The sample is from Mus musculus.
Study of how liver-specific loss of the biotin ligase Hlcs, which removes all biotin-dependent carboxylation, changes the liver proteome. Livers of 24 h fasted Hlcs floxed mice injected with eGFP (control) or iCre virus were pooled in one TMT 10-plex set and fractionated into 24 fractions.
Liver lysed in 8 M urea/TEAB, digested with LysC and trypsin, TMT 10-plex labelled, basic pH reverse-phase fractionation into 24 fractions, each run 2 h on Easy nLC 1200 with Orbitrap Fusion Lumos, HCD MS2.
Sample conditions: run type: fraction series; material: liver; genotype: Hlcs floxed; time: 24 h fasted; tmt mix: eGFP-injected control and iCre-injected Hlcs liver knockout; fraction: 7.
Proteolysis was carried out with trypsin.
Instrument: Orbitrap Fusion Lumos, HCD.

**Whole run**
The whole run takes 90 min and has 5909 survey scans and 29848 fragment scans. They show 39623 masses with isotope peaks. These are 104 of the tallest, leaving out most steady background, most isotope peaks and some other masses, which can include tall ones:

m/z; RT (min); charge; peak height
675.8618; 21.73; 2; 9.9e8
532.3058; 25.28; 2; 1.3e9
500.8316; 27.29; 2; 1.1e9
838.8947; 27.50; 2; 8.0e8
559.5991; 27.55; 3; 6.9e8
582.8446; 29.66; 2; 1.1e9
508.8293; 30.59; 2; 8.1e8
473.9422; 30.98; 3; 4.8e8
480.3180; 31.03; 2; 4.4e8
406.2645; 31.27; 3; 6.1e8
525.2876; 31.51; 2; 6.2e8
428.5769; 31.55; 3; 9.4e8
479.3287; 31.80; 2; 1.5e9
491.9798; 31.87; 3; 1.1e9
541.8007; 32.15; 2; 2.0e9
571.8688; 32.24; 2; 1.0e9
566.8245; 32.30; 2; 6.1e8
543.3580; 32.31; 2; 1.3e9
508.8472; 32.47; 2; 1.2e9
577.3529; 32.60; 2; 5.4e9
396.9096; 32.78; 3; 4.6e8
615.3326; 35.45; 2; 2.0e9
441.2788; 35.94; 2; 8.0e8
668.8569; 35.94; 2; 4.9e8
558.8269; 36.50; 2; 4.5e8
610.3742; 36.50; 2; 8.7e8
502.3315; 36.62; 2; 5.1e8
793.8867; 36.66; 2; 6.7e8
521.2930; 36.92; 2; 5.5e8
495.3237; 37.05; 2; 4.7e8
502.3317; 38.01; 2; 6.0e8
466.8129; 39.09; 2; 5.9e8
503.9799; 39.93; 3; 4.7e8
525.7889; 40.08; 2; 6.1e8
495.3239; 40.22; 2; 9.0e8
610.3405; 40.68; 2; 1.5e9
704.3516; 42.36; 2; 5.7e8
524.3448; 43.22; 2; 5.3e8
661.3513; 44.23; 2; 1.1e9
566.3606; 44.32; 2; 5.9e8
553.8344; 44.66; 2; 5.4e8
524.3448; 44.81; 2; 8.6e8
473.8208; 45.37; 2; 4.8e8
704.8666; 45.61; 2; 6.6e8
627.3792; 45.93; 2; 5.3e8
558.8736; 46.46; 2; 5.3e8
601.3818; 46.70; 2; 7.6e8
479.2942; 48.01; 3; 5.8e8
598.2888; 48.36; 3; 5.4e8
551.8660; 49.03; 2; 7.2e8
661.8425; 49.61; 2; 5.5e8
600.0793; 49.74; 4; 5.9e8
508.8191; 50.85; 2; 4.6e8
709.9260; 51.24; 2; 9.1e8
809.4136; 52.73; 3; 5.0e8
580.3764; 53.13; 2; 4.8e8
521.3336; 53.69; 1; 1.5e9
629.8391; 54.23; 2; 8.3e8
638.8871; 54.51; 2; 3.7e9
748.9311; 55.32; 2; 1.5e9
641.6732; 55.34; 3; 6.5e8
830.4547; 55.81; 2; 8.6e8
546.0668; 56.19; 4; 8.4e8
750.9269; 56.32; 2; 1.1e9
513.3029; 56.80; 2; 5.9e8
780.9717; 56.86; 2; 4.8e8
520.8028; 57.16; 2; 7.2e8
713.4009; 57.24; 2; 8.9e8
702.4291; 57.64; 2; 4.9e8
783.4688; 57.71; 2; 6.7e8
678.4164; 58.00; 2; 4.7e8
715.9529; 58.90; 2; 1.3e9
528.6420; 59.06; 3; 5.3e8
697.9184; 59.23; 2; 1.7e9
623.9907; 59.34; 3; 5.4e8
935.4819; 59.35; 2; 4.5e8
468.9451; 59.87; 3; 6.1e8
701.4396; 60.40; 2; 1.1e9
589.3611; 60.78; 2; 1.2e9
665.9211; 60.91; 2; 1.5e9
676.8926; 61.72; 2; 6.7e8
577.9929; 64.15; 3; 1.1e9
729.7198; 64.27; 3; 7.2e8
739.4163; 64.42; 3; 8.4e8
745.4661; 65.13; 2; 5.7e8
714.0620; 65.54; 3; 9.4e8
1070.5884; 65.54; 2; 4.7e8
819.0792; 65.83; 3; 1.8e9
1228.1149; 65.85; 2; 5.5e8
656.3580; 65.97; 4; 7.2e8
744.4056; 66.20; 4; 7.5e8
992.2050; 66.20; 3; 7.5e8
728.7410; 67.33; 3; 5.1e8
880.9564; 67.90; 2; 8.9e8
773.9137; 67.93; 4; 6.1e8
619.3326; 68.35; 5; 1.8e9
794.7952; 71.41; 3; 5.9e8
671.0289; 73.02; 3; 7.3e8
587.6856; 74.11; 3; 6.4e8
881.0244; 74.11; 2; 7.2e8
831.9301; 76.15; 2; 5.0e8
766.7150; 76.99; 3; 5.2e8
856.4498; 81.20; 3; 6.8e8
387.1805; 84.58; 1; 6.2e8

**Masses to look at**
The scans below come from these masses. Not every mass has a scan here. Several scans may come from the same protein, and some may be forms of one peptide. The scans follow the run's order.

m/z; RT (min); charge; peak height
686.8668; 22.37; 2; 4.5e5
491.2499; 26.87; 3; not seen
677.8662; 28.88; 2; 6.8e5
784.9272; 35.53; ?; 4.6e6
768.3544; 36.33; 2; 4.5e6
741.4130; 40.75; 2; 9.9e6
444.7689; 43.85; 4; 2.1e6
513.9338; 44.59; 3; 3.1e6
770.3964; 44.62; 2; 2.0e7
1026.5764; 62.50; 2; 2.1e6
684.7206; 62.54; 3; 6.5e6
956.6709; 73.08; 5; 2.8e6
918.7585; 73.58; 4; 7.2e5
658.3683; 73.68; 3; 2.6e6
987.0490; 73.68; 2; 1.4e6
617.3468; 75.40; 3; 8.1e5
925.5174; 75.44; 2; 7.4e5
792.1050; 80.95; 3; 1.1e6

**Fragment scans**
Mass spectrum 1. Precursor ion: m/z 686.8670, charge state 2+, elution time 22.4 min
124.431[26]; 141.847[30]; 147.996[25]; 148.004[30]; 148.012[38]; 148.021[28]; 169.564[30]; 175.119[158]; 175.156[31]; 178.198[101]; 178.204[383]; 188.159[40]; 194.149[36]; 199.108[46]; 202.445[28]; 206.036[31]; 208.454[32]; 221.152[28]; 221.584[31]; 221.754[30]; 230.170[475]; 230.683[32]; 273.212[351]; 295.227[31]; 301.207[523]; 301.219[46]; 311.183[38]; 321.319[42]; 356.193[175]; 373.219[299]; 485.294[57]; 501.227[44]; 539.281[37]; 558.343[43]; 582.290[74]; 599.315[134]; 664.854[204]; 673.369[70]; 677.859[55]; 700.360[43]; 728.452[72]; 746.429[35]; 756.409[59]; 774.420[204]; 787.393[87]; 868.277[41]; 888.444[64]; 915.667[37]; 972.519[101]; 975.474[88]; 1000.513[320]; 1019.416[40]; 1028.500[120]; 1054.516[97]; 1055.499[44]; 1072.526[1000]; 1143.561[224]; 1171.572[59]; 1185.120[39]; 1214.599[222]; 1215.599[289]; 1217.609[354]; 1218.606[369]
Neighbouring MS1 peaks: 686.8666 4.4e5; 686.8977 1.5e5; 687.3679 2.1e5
Identified fragments:
  175.119 y1
  373.219 y3
  599.315 y5
  700.360 y6
  787.393 y7
  888.444 y8
  975.474 y9
  1072.526 y10
  301.207 b1
  485.294 b3
  673.369 b5
  774.420 b6
  1000.513 b8
  356.193 y3-NH3
  582.290 y5-NH3
  1054.516 y10-H2O
  1055.499 y10-NH3
  756.409 b6-H2O
  273.212 a1
  746.429 a6
  972.519 a8
  677.859 precursor-H2O 2+
  199.108 TP internal
  230.170 whole tag
Peptide candidates:
  (tmt)-APSTSTPEPTR, very high

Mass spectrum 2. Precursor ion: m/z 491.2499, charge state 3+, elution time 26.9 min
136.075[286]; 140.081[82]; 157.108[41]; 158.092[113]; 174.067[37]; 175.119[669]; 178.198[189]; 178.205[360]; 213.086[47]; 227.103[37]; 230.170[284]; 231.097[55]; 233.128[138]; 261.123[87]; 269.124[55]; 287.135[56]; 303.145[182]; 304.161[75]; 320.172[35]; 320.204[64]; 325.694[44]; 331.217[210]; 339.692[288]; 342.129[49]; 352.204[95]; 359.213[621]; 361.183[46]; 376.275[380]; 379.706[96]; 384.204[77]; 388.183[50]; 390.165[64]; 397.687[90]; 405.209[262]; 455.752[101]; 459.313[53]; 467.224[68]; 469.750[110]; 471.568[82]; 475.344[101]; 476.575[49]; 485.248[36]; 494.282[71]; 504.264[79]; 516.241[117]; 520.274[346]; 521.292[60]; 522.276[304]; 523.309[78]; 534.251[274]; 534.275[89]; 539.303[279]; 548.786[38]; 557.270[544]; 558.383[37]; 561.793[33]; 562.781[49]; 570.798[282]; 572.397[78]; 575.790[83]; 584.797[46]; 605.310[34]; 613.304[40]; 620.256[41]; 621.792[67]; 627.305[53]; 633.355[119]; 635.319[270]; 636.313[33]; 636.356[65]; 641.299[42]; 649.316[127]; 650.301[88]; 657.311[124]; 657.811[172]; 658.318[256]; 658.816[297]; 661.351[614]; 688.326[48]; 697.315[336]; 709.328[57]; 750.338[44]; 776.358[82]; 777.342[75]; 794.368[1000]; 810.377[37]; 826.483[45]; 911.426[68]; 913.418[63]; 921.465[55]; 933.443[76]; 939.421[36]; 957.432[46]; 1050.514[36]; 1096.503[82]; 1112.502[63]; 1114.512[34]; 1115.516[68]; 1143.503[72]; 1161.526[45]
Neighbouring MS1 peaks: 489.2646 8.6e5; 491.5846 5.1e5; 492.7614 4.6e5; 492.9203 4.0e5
Identified fragments:
  175.119 y1
  304.161 y2
  405.209 y3
  534.251 y4
  697.315 y5
  794.368 y6
  397.687 y6 2+
  557.270 y8 2+
  359.213 b1
  522.276 b2
  339.692 b3 2+
  469.750 b5 2+
  534.275 b6 2+
  584.797 b7 2+
  649.316 b8 2+
  157.108 y1-H2O
  158.092 y1-NH3
  287.135 y2-NH3
  388.183 y3-NH3
  516.241 y4-H2O
  776.358 y6-H2O
  777.342 y6-NH3
  933.443 y7-NH3
  467.224 y7-NH3 2+
  1096.503 y8-NH3
  504.264 b2-H2O
  661.351 b3-NH3
  379.706 b4-NH3 2+
  921.465 b5-NH3
  1050.514 b6-NH3
  575.790 b7-H2O 2+
  331.217 a1
  494.282 a2
  485.248 precursor-H2O 3+
  213.086 ET-H2O internal
  231.097 ET internal
  233.128 PY-CO internal
  261.123 PY internal
  320.172 YR internal
  390.165 PYE internal
  620.256 PYETE internal
  136.075 imm. Y
  230.170 whole tag
Peptide candidates:
  (tmt)-EYRPYETER, very high

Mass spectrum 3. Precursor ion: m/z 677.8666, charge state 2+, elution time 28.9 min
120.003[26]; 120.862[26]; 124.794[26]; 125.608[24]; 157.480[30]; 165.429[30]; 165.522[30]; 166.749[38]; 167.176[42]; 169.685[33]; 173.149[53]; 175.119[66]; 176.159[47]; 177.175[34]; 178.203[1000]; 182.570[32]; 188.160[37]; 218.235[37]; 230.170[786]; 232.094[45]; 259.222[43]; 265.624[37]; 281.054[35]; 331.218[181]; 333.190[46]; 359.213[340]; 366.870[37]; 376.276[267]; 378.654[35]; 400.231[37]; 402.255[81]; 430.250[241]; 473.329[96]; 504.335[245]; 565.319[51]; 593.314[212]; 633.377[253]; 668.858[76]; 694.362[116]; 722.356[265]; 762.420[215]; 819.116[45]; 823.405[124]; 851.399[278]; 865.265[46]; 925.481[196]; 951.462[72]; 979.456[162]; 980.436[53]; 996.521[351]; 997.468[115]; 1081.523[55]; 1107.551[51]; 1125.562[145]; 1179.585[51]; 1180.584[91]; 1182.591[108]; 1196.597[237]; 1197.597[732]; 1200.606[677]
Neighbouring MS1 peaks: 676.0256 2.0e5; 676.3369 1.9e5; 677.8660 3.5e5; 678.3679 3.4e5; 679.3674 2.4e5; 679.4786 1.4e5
Identified fragments:
  376.276 y1
  504.335 y2
  633.377 y3
  762.420 y4
  925.481 y5
  996.521 y6
  359.213 b1
  430.250 b2
  593.314 b3
  722.356 b4
  851.399 b5
  979.456 b6
  331.218 a1
  402.255 a2
  565.319 a3
  694.362 a4
  823.405 a5
  951.462 a6
  668.858 precursor-H2O 2+
  230.170 whole tag
Peptide candidates:
  (tmt)-EAYEEQK(tmt), very high

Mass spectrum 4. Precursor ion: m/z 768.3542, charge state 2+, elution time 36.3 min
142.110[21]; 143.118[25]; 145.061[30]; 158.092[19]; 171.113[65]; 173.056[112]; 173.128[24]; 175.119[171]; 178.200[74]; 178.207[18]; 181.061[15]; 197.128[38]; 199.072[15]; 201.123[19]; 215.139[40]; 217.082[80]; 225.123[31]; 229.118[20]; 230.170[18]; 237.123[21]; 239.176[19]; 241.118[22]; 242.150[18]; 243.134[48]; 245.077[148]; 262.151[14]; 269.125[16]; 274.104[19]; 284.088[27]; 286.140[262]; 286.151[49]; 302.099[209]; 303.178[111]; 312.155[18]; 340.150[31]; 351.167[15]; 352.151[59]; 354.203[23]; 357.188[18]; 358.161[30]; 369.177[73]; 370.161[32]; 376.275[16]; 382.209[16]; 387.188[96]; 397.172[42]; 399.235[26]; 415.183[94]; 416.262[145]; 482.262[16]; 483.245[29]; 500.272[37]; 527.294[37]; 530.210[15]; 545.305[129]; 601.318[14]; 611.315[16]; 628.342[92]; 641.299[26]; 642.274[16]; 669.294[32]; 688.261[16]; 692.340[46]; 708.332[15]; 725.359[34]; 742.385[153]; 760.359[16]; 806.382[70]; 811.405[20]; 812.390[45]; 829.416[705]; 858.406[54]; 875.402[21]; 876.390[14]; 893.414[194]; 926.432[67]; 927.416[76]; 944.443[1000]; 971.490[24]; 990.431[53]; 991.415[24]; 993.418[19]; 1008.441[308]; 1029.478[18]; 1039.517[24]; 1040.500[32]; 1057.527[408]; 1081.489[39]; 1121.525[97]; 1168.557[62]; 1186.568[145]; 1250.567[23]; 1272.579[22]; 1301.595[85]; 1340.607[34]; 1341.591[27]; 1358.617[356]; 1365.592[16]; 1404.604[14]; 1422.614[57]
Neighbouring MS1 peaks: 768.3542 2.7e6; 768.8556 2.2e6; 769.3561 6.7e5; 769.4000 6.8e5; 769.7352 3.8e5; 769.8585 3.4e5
Identified fragments:
  175.119 y1
  303.178 y2
  416.262 y3
  545.305 y4
  692.340 y5
  806.382 y6
  893.414 y7
  1008.441 y8
  1121.525 y9
  1250.567 y10
  1365.592 y11
  1422.614 y12
  171.113 b2
  286.140 b3
  415.183 b4
  158.092 y1-NH3
  286.151 y2-NH3
  399.235 y3-NH3
  527.294 y4-H2O
  628.342 y5-CH4SO
  742.385 y6-CH4SO
  829.416 y7-CH4SO
  875.402 y7-H2O
  876.390 y7-NH3
  944.443 y8-CH4SO
  990.431 y8-H2O
  1057.527 y9-CH4SO
  1186.568 y10-CH4SO
  1301.595 y11-CH4SO
  1358.617 y12-CH4SO
  1404.604 y12-H2O
  397.172 b4-H2O
  143.118 a2
  387.188 a4
  284.088 GDE-H2O internal
  302.099 GDE internal
  340.150 DEL-H2O internal
  358.161 DEL internal
Peptide candidates:
  IGDELDSNM(ox)ELQR, very high

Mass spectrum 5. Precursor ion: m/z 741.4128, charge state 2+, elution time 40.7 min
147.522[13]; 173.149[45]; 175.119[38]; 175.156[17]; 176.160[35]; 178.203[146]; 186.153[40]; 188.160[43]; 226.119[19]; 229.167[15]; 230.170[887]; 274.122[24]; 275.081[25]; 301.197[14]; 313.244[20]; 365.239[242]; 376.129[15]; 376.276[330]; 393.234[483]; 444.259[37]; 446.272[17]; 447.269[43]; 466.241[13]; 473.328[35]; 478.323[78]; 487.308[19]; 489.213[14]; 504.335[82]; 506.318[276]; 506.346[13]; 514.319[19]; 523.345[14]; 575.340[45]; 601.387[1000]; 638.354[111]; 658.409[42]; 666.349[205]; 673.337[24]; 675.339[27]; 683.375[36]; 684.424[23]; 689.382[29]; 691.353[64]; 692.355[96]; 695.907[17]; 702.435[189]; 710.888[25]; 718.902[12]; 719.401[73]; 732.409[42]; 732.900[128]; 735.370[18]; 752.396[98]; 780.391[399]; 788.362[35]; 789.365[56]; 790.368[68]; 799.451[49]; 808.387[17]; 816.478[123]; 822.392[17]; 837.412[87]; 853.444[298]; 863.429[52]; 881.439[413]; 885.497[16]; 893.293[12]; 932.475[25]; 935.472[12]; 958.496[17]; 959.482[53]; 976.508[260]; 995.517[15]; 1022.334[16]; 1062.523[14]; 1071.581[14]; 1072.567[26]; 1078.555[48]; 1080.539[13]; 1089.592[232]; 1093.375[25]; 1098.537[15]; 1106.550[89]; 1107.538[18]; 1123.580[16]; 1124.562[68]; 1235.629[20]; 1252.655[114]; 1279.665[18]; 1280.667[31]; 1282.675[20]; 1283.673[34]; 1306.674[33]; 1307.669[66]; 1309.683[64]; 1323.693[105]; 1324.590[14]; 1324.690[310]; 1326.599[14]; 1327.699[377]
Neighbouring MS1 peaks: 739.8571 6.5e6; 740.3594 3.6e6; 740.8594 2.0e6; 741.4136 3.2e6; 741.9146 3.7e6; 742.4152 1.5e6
Identified fragments:
  376.276 y1
  504.335 y2
  601.387 y3
  702.435 y4
  816.478 y5
  976.508 y6
  1089.592 y7
  393.234 b1
  506.318 b2
  666.349 b3
  780.391 b4
  881.439 b5
  1106.550 b7
  487.308 y2-NH3
  684.424 y4-H2O
  799.451 y5-NH3
  958.496 y6-H2O
  959.482 y6-NH3
  1071.581 y7-H2O
  1072.567 y7-NH3
  863.429 b5-H2O
  365.239 a1
  478.323 a2
  638.354 a3
  752.396 a4
  853.444 a5
  1078.555 a7
  732.409 precursor-H2O 2+
  732.900 precursor-NH3 2+
  226.119 PQ internal
  274.122 LC(cam) internal
  275.081 C(cam)N internal
  376.129 C(cam)NT internal
  489.213 LC(cam)NT internal
  230.170 whole tag
Peptide candidates:
  (tmt)-YLC(cam)NTPQK(tmt), very high

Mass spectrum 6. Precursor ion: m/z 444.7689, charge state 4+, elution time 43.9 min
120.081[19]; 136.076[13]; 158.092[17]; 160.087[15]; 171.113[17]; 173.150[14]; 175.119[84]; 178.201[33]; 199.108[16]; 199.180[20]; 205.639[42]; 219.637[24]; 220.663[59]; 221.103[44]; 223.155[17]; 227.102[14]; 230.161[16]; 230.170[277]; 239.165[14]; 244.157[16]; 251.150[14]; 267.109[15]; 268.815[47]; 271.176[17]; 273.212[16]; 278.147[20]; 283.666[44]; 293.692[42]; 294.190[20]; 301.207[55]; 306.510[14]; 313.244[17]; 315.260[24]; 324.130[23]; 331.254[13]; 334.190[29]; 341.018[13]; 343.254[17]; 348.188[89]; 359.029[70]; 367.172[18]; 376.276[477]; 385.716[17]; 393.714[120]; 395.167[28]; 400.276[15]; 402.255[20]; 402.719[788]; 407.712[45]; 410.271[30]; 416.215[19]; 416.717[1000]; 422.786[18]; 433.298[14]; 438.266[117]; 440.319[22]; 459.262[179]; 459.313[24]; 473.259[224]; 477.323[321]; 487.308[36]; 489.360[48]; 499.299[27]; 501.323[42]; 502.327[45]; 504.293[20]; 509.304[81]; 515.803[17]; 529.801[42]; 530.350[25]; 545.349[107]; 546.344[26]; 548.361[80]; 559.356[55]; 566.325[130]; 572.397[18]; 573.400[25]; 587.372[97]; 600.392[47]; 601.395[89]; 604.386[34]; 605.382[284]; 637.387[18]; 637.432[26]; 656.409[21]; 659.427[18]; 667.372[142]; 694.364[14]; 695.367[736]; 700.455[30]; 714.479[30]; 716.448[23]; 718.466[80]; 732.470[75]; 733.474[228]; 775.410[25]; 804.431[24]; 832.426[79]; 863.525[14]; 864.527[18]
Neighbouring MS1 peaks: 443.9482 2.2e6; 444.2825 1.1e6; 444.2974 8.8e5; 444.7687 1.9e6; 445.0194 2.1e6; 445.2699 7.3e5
Identified fragments:
  376.276 y1
  477.323 y2
  239.165 y2 2+
  548.361 y3
  605.382 y4
  718.466 y5
  301.207 b1
  438.266 b2
  219.637 b2 2+
  509.304 b3
  566.325 b4
  283.666 b4 2+
  695.367 b5
  348.188 b5 2+
  832.426 b6
  416.717 b6 2+
  278.147 b6 3+
  473.259 b7 2+
  529.801 b8 2+
  459.313 y2-H2O
  230.161 y2-H2O 2+
  530.350 y3-H2O
  587.372 y4-H2O
  294.190 y4-H2O 2+
  700.455 y5-H2O
  407.712 b6-H2O 2+
  273.212 a1
  410.271 a2
  667.372 a5
  804.431 a6
  171.113 LG internal
  223.155 HL-CO internal
  251.150 HL internal
  267.109 EH internal
  324.130 GEH internal
  395.167 HAGE internal
  230.170 whole tag
Peptide candidates:
  (tmt)-AHAGEHLLLGATK(tmt), very high

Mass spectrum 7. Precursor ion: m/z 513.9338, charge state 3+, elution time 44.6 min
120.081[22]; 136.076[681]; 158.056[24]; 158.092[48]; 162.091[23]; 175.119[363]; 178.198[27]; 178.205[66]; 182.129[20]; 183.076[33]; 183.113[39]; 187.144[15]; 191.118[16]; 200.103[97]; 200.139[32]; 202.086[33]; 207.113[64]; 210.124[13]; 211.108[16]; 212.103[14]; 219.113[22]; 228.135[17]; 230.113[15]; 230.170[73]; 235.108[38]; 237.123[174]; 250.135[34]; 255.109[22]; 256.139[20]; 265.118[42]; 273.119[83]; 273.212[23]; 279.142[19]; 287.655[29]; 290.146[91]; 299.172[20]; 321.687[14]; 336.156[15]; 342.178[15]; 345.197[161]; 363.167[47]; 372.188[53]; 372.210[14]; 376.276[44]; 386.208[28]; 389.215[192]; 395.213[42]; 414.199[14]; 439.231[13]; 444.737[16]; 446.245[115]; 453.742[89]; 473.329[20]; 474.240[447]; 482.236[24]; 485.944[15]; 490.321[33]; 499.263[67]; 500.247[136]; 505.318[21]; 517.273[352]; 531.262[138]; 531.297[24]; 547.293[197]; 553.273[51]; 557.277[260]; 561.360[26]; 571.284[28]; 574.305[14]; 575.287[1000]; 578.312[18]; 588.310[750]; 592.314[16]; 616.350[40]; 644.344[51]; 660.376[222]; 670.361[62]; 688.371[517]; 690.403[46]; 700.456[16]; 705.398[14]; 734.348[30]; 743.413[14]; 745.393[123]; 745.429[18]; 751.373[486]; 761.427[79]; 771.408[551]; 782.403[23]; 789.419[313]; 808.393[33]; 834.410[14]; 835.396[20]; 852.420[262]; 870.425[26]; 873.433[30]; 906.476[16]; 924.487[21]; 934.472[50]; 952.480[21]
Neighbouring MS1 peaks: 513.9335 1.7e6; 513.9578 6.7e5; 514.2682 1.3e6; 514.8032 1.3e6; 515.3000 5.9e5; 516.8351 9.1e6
Identified fragments:
  175.119 y1
  290.146 y2
  389.215 y3
  517.273 y4
  588.310 y5
  751.373 y6
  852.420 y7
  345.197 b1
  474.240 b2
  575.287 b3
  688.371 b4
  789.419 b5
  952.480 b6
  158.092 y1-NH3
  273.119 y2-NH3
  372.188 y3-NH3
  499.263 y4-H2O
  500.247 y4-NH3
  250.135 y4-H2O 2+
  571.284 y5-NH3
  734.348 y6-NH3
  834.410 y7-H2O
  835.396 y7-NH3
  557.277 b3-H2O
  670.361 b4-H2O
  771.408 b5-H2O
  934.472 b6-H2O
  446.245 a2
  547.293 a3
  660.376 a4
  761.427 a5
  924.487 a6
  200.103 AQ internal
  200.139 QV-CO internal
  207.113 YA-CO internal
  228.135 QV internal
  235.108 YA internal
  237.123 TY-CO internal
  265.118 TY internal
  299.172 AQV internal
  336.156 TYA internal
  363.167 YAQ internal
  414.199 AQVD internal
  136.076 imm. Y
  230.170 whole tag
Peptide candidates:
  (tmt)-DETLTYAQVDR, very high

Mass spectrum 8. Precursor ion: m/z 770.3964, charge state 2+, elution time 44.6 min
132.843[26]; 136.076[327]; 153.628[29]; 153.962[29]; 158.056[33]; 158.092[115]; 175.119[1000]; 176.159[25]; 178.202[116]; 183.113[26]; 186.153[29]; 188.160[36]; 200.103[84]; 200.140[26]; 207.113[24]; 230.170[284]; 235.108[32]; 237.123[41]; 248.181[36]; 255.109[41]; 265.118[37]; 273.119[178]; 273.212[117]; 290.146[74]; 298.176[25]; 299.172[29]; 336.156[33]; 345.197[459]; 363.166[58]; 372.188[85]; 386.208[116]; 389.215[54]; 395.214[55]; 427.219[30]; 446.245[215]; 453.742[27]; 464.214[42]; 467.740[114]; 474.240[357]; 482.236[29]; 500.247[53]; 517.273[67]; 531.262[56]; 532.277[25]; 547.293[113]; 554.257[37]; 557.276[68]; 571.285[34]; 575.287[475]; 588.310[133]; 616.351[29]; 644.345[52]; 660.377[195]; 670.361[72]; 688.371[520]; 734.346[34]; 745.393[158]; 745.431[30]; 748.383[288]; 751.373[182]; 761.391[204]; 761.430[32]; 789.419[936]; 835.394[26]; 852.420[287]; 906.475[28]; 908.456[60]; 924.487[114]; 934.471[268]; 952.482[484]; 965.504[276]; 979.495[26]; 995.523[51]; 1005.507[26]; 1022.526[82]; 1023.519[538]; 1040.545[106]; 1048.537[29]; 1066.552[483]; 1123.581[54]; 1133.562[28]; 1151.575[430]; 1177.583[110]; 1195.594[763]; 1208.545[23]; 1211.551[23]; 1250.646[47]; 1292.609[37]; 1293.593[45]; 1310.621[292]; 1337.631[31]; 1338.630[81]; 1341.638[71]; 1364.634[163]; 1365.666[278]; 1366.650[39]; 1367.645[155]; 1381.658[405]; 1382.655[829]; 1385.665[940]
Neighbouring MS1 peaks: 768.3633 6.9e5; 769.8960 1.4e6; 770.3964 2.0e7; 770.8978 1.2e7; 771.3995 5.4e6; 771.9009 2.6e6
Same neutral mass as scan 7, in a different charge state and at about the same time. Recurring here: that scan's b6, y1, y2, y3, y4, y5, y6 and y7.
Identified fragments:
  175.119 y1
  290.146 y2
  389.215 y3
  517.273 y4
  588.310 y5
  751.373 y6
  852.420 y7
  965.504 y8
  1066.552 y9
  1195.594 y10
  345.197 b1
  474.240 b2
  575.287 b3
  688.371 b4
  789.419 b5
  952.482 b6
  1023.519 b7
  1151.575 b8
  1250.646 b9
  1365.666 b10
  158.092 y1-NH3
  273.119 y2-NH3
  372.188 y3-NH3
  500.247 y4-NH3
  571.285 y5-NH3
  734.346 y6-NH3
  835.394 y7-NH3
  1048.537 y9-H2O
  1177.583 y10-H2O
  557.276 b3-H2O
  670.361 b4-H2O
  934.471 b6-H2O
  1005.507 b7-H2O
  1133.562 b8-H2O
  446.245 a2
  547.293 a3
  660.377 a4
  924.487 a6
  995.523 a7
  1123.581 a8
  761.391 precursor-H2O 2+
  200.103 AQ internal
  207.113 YA-CO internal
  235.108 YA internal
  237.123 TY-CO internal
  265.118 TY internal
  299.172 AQV internal
  336.156 TYA internal
  363.166 YAQ internal
  464.214 TYAQ internal
  136.076 imm. Y
  230.170 whole tag
Peptide candidates:
  (tmt)-DETLTYAQVDR, very high

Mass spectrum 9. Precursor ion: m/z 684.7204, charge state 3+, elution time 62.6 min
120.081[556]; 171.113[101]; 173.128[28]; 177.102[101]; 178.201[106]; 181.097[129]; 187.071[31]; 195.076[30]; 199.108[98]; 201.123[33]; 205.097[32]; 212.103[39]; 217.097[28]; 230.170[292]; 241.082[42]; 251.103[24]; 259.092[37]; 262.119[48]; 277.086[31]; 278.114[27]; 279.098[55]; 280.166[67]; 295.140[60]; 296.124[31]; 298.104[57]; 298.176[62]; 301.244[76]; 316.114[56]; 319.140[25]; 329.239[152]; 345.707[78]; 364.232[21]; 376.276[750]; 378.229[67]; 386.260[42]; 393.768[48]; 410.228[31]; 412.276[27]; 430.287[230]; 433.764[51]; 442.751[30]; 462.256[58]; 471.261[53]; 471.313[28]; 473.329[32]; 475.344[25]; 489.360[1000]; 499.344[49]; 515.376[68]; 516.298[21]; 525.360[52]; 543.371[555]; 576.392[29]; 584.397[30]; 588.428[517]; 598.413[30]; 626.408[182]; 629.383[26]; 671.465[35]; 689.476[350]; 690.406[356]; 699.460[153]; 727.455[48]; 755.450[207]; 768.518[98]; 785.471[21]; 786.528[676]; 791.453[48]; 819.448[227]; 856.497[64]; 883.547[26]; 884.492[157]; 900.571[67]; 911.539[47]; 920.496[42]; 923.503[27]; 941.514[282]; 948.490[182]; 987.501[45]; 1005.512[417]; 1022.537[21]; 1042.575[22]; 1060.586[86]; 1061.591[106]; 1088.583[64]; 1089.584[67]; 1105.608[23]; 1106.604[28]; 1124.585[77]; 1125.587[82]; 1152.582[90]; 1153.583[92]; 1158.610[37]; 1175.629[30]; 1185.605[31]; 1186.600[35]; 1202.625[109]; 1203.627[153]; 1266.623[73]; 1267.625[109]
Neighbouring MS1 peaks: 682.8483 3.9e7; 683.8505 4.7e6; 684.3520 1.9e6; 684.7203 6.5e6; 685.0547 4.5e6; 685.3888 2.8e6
Identified fragments:
  376.276 y1
  489.360 y2
  588.428 y3
  689.476 y4
  786.528 y5
  393.768 y5 2+
  900.571 y6
  329.239 b1
  430.287 b2
  543.371 b3
  690.406 b4
  819.448 b5
  948.490 b6
  1005.512 b7
  1152.582 b8
  1266.623 b9
  671.465 y4-H2O
  768.518 y5-H2O
  883.547 y6-NH3
  412.276 b2-H2O
  525.360 b3-H2O
  626.408 b4-CH4SO
  755.450 b5-CH4SO
  884.492 b6-CH4SO
  941.514 b7-CH4SO
  987.501 b7-H2O
  1088.583 b8-CH4SO
  1202.625 b9-CH4SO
  301.244 a1
  515.376 a3
  791.453 a5
  920.496 a6
  1124.585 a8
  171.113 PT-CO internal
  173.128 TV-CO internal
  177.102 GF-CO internal
  181.097 PT-H2O internal
  187.071 EG internal
  199.108 PT internal
  201.123 TV internal
  205.097 GF internal
  212.103 NP internal
  241.082 EE-H2O internal
  259.092 EE internal
  262.119 FN internal
  277.086 M(ox)E internal
  280.166 PTV-H2O internal
  298.104 EEG-H2O internal
  298.176 PTV internal
  316.114 EEG internal
  319.140 GFN internal
  120.081 imm. F
  230.170 whole tag
  1089.584 b8-CH4SO 13C
  1125.587 a8 13C
  1153.583 b8 13C
  1203.627 b9-CH4SO 13C
  1267.625 b9 13C
Peptide candidates:
  (tmt)-VTLM(ox)EEGFNPTVIK(tmt), very high

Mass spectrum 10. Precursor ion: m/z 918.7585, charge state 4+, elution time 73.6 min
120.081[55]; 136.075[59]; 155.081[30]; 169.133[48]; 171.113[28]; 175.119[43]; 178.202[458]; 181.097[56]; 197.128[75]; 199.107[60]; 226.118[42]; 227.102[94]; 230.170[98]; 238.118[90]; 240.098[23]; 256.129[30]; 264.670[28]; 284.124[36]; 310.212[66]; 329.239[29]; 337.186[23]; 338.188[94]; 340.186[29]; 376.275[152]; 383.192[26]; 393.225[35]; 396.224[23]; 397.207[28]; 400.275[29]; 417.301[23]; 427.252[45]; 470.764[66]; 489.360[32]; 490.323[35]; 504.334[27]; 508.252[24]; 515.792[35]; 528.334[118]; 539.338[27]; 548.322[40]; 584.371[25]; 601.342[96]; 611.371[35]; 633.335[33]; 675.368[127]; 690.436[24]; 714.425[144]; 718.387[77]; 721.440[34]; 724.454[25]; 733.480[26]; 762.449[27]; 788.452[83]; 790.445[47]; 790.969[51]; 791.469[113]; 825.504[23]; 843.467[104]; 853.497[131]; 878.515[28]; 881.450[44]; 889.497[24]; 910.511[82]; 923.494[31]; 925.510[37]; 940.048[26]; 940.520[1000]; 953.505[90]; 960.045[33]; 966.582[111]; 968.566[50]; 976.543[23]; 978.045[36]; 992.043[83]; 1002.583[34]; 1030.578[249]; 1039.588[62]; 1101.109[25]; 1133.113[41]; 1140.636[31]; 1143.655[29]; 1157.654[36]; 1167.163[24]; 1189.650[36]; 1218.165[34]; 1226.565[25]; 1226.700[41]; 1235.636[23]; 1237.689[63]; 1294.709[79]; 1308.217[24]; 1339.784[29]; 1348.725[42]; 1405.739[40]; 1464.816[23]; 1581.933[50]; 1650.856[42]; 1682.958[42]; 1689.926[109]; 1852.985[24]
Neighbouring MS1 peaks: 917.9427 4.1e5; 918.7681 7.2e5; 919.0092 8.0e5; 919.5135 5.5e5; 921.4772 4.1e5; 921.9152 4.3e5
Identified fragments:
  175.119 y1
  601.342 y6
  714.425 y7
  843.467 y8
  940.520 y9
  470.764 y9 2+
  1039.588 y10
  1140.636 y11
  1237.689 y12
  1294.709 y13
  1464.816 y15
  1689.926 y17
  1852.985 y18
  329.239 b1
  400.275 b2
  528.334 b3
  675.368 b4
  788.452 b5
  1030.578 b7
  1226.700 b9
  1339.784 b10
  1682.958 b13
  910.511 b14 2+
  992.043 b15 2+
  1133.113 b18 2+
  1189.650 b19 2+
  1218.165 b20 2+
  923.494 y9-NH3
  611.371 b4-CH4SO
  724.454 b5-CH4SO
  853.497 b6-CH4SO
  966.582 b7-CH4SO
  1308.217 b22-H2O 2+
  1002.583 a7
  155.081 GP internal
  169.133 PV-CO internal
  171.113 GL internal
  181.097 PT-H2O internal
  197.128 PV internal
  199.107 PT internal
  226.118 PQ internal
  227.102 PE internal
  238.118 GPT-H2O internal
  256.129 GPT internal
  310.212 IPV internal
  340.186 EIP internal
  396.224 PQGL internal
  397.207 PELG internal
  136.075 imm. Y
  230.170 whole tag
Peptide candidates:
  (tmt)-VAQM(ox)LEIPVLLTEHYPQGLGPTVPELGAQGLR, very high

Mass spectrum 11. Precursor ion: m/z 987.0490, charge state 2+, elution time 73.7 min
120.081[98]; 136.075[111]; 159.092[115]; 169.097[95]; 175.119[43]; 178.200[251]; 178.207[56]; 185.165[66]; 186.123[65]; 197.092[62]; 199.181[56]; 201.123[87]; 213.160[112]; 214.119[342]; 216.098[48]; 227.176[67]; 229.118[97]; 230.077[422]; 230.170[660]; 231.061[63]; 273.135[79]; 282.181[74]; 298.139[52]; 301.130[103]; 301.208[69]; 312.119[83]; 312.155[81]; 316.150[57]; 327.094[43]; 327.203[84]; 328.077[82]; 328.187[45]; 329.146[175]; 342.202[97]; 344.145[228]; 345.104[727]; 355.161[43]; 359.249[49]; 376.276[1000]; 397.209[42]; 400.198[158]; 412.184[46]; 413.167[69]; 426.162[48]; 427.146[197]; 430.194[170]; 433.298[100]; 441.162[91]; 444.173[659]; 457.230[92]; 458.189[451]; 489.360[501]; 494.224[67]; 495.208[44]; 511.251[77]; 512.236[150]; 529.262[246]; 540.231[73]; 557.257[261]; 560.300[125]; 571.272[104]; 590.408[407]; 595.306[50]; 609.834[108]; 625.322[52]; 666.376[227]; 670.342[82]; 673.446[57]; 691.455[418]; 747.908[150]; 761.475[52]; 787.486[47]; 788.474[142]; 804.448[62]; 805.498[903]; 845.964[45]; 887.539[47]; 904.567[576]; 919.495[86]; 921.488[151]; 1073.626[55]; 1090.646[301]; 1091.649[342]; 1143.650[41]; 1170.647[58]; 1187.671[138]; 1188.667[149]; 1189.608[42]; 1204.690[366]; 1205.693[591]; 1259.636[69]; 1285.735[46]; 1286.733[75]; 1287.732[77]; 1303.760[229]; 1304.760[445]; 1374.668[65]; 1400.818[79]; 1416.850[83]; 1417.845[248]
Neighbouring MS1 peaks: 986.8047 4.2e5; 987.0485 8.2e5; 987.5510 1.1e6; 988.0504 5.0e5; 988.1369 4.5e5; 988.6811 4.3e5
Identified fragments:
  376.276 y1
  489.360 y2
  590.408 y3
  691.455 y4
  805.498 y5
  904.567 y6
  1090.646 y7
  1204.690 y8
  1303.760 y9
  1416.850 y10
  214.119 b2
  329.146 b3
  444.173 b4
  557.257 b5
  670.342 b6
  359.249 y1-NH3
  673.446 y4-H2O
  787.486 y5-H2O
  788.474 y5-NH3
  887.539 y6-NH3
  1073.626 y7-NH3
  1187.671 y8-NH3
  1286.733 y9-NH3
  197.092 b2-NH3
  312.119 b3-NH3
  426.162 b4-H2O
  427.146 b4-NH3
  540.231 b5-NH3
  186.123 a2
  529.262 a5
  185.165 IV-CO internal
  199.181 II-CO internal
  201.123 DI-CO internal
  213.160 IV internal
  216.098 NT internal
  227.176 II internal
  229.118 DI internal
  230.077 ND internal
  231.061 DD internal
  273.135 NW-CO internal
  301.130 NW internal
  327.203 IVN internal
  342.202 DII internal
  344.145 DDI internal
  345.104 NDD internal
  400.198 VNW internal
  457.230 DDII internal
  458.189 NDDI internal
  159.092 imm. W
  230.170 whole tag
  1091.649 y7 13C
  1188.667 y8-NH3 13C
  1287.732 y9-NH3 13C
Peptide candidates:
  VNDDIIVNWVNTTLK(tmt), very high

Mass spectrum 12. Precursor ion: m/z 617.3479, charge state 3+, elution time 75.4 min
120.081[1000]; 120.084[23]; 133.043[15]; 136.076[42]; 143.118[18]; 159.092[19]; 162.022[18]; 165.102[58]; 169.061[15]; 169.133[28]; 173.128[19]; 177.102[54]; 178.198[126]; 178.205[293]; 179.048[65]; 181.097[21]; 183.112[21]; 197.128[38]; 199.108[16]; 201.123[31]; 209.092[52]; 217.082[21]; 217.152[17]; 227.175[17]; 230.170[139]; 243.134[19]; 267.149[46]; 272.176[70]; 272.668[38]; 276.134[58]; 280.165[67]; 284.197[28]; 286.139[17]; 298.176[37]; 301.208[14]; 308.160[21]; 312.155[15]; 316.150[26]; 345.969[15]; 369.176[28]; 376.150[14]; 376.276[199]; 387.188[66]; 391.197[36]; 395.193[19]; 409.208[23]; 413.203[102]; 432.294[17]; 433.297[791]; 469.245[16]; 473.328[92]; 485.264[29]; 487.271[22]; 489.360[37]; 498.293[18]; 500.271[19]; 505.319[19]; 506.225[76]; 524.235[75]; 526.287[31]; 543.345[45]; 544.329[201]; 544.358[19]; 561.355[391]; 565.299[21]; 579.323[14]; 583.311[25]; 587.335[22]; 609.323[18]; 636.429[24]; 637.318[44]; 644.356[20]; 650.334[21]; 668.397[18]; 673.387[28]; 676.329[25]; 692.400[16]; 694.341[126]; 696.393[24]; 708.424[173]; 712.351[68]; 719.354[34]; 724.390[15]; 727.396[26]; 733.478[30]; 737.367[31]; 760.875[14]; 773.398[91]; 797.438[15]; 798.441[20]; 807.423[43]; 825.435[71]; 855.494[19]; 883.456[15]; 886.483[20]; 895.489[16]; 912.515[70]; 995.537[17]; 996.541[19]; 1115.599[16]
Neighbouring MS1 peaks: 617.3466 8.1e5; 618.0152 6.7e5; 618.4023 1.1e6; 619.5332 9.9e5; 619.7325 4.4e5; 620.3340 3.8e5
Identified fragments:
  376.276 y1
  433.297 y2
  217.152 y2 2+
  561.355 y3
  708.424 y4
  855.494 y5
  912.515 y6
  712.351 b7
  825.435 b8
  995.537 b10
  543.345 y3-H2O
  544.329 y3-NH3
  272.668 y3-NH3 2+
  895.489 y6-NH3
  209.092 b2-H2O
  308.160 b3-H2O
  409.208 b4-H2O
  524.235 b5-H2O
  637.318 b6-H2O
  694.341 b7-H2O
  807.423 b8-H2O
  199.108 a2
  298.176 a3
  797.438 a8
  169.133 PV-CO internal
  173.128 VT-CO internal
  183.112 VT-H2O internal
  197.128 PV internal
  201.123 VT internal
  217.082 TD internal
  227.175 LL internal
  276.134 FQ internal
  284.197 IGL internal
  286.139 DIG internal
  316.150 VTD internal
  387.188 TDIG internal
  413.203 PVTD internal
  526.287 PVTDI internal
  583.311 PVTDIG internal
  120.081 imm. F
  230.170 whole tag
  996.541 b10 13C
Peptide candidates:
  EPVTDIGLLGFFQGK(tmt), very high

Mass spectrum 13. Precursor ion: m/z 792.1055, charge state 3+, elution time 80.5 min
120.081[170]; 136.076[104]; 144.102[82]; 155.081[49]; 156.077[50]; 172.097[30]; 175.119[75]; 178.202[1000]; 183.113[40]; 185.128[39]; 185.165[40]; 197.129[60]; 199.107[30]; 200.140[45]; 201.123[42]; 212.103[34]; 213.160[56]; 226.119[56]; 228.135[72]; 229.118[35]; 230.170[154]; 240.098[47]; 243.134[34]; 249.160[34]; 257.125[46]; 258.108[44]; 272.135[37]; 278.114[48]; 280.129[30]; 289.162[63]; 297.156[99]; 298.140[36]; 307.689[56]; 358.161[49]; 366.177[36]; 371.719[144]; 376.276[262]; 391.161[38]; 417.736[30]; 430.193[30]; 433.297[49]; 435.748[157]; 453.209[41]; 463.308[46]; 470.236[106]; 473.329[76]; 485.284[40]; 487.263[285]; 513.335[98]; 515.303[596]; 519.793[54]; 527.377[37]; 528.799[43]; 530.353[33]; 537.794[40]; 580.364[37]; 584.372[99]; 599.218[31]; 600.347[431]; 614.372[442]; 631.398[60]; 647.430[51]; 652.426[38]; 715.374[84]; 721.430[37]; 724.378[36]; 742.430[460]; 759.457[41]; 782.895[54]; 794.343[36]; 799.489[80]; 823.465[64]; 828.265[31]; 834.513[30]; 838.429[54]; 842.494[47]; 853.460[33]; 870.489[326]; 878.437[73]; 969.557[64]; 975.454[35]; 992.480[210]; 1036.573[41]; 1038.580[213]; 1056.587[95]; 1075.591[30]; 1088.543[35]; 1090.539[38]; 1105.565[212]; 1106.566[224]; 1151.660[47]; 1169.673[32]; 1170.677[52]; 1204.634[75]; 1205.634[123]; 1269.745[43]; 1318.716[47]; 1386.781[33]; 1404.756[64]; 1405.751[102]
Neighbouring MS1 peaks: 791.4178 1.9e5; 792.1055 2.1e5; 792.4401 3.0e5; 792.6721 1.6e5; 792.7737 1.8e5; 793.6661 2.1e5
Identified fragments: none
Peptide candidates: none found
Part of the spectrum fits: (tmt)-GIDVQQVSLVINYDLPTNR (3+), giving y1 175.119, y2 289.162, y4 487.263, b3 515.303, y5 600.347, b4 614.372, y6 715.374, b5 742.430, b6 870.489, y7 878.437, b7 969.557, y8 992.480, b8 1056.587, y9 1105.565, b9 1169.673, y10 1204.634, y12 1404.756

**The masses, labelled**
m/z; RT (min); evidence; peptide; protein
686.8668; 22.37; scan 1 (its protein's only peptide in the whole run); (tmt)-APSTSTPEPTR; Enah (rests on one peptide)
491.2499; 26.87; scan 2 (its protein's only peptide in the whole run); (tmt)-EYRPYETER; Habp4 (rests on one peptide)
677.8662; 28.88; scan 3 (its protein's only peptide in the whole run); (tmt)-EAYEEQK(tmt); Abcc9 (rests on one peptide)
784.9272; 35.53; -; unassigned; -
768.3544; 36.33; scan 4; IGDELDSNM(ox)ELQR; Bax
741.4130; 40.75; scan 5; (tmt)-YLC(cam)NTPQK(tmt); Slc27a2
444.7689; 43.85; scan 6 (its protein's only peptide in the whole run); (tmt)-AHAGEHLLLGATK(tmt); Hnf4a (or a close relative) (rests on one peptide)
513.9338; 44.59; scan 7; (tmt)-DETLTYAQVDR; Slc27a2
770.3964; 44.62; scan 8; (tmt)-DETLTYAQVDR; Slc27a2
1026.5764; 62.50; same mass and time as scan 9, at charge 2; (tmt)-VTLM(ox)EEGFNPTVIK(tmt); Slc27a2
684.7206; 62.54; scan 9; (tmt)-VTLM(ox)EEGFNPTVIK(tmt); Slc27a2
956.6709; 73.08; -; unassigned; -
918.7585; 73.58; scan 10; (tmt)-VAQM(ox)LEIPVLLTEHYPQGLGPTVPELGAQGLR; Isoc2b
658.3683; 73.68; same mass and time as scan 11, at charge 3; VNDDIIVNWVNTTLK(tmt); Lcp1
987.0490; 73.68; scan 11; VNDDIIVNWVNTTLK(tmt); Lcp1
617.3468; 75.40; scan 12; EPVTDIGLLGFFQGK(tmt); Isoc2b
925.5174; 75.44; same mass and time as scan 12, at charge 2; EPVTDIGLLGFFQGK(tmt); Isoc2b
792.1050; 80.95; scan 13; unassigned; -

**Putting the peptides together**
- Scans 5, 7, 8 and 9: 3 peptides of Long-chain fatty acid transport protein 2 (Slc27a2, O35488). These scans cover residues 76-86, 318-325 and 576-589 of its 620 residues.
- Scans 10 and 12: 2 peptides of Isochorismatase domain-containing protein 2B (Isoc2b, Q9DCC7). These scans cover residues 47-78 and 186-200 of its 210 residues.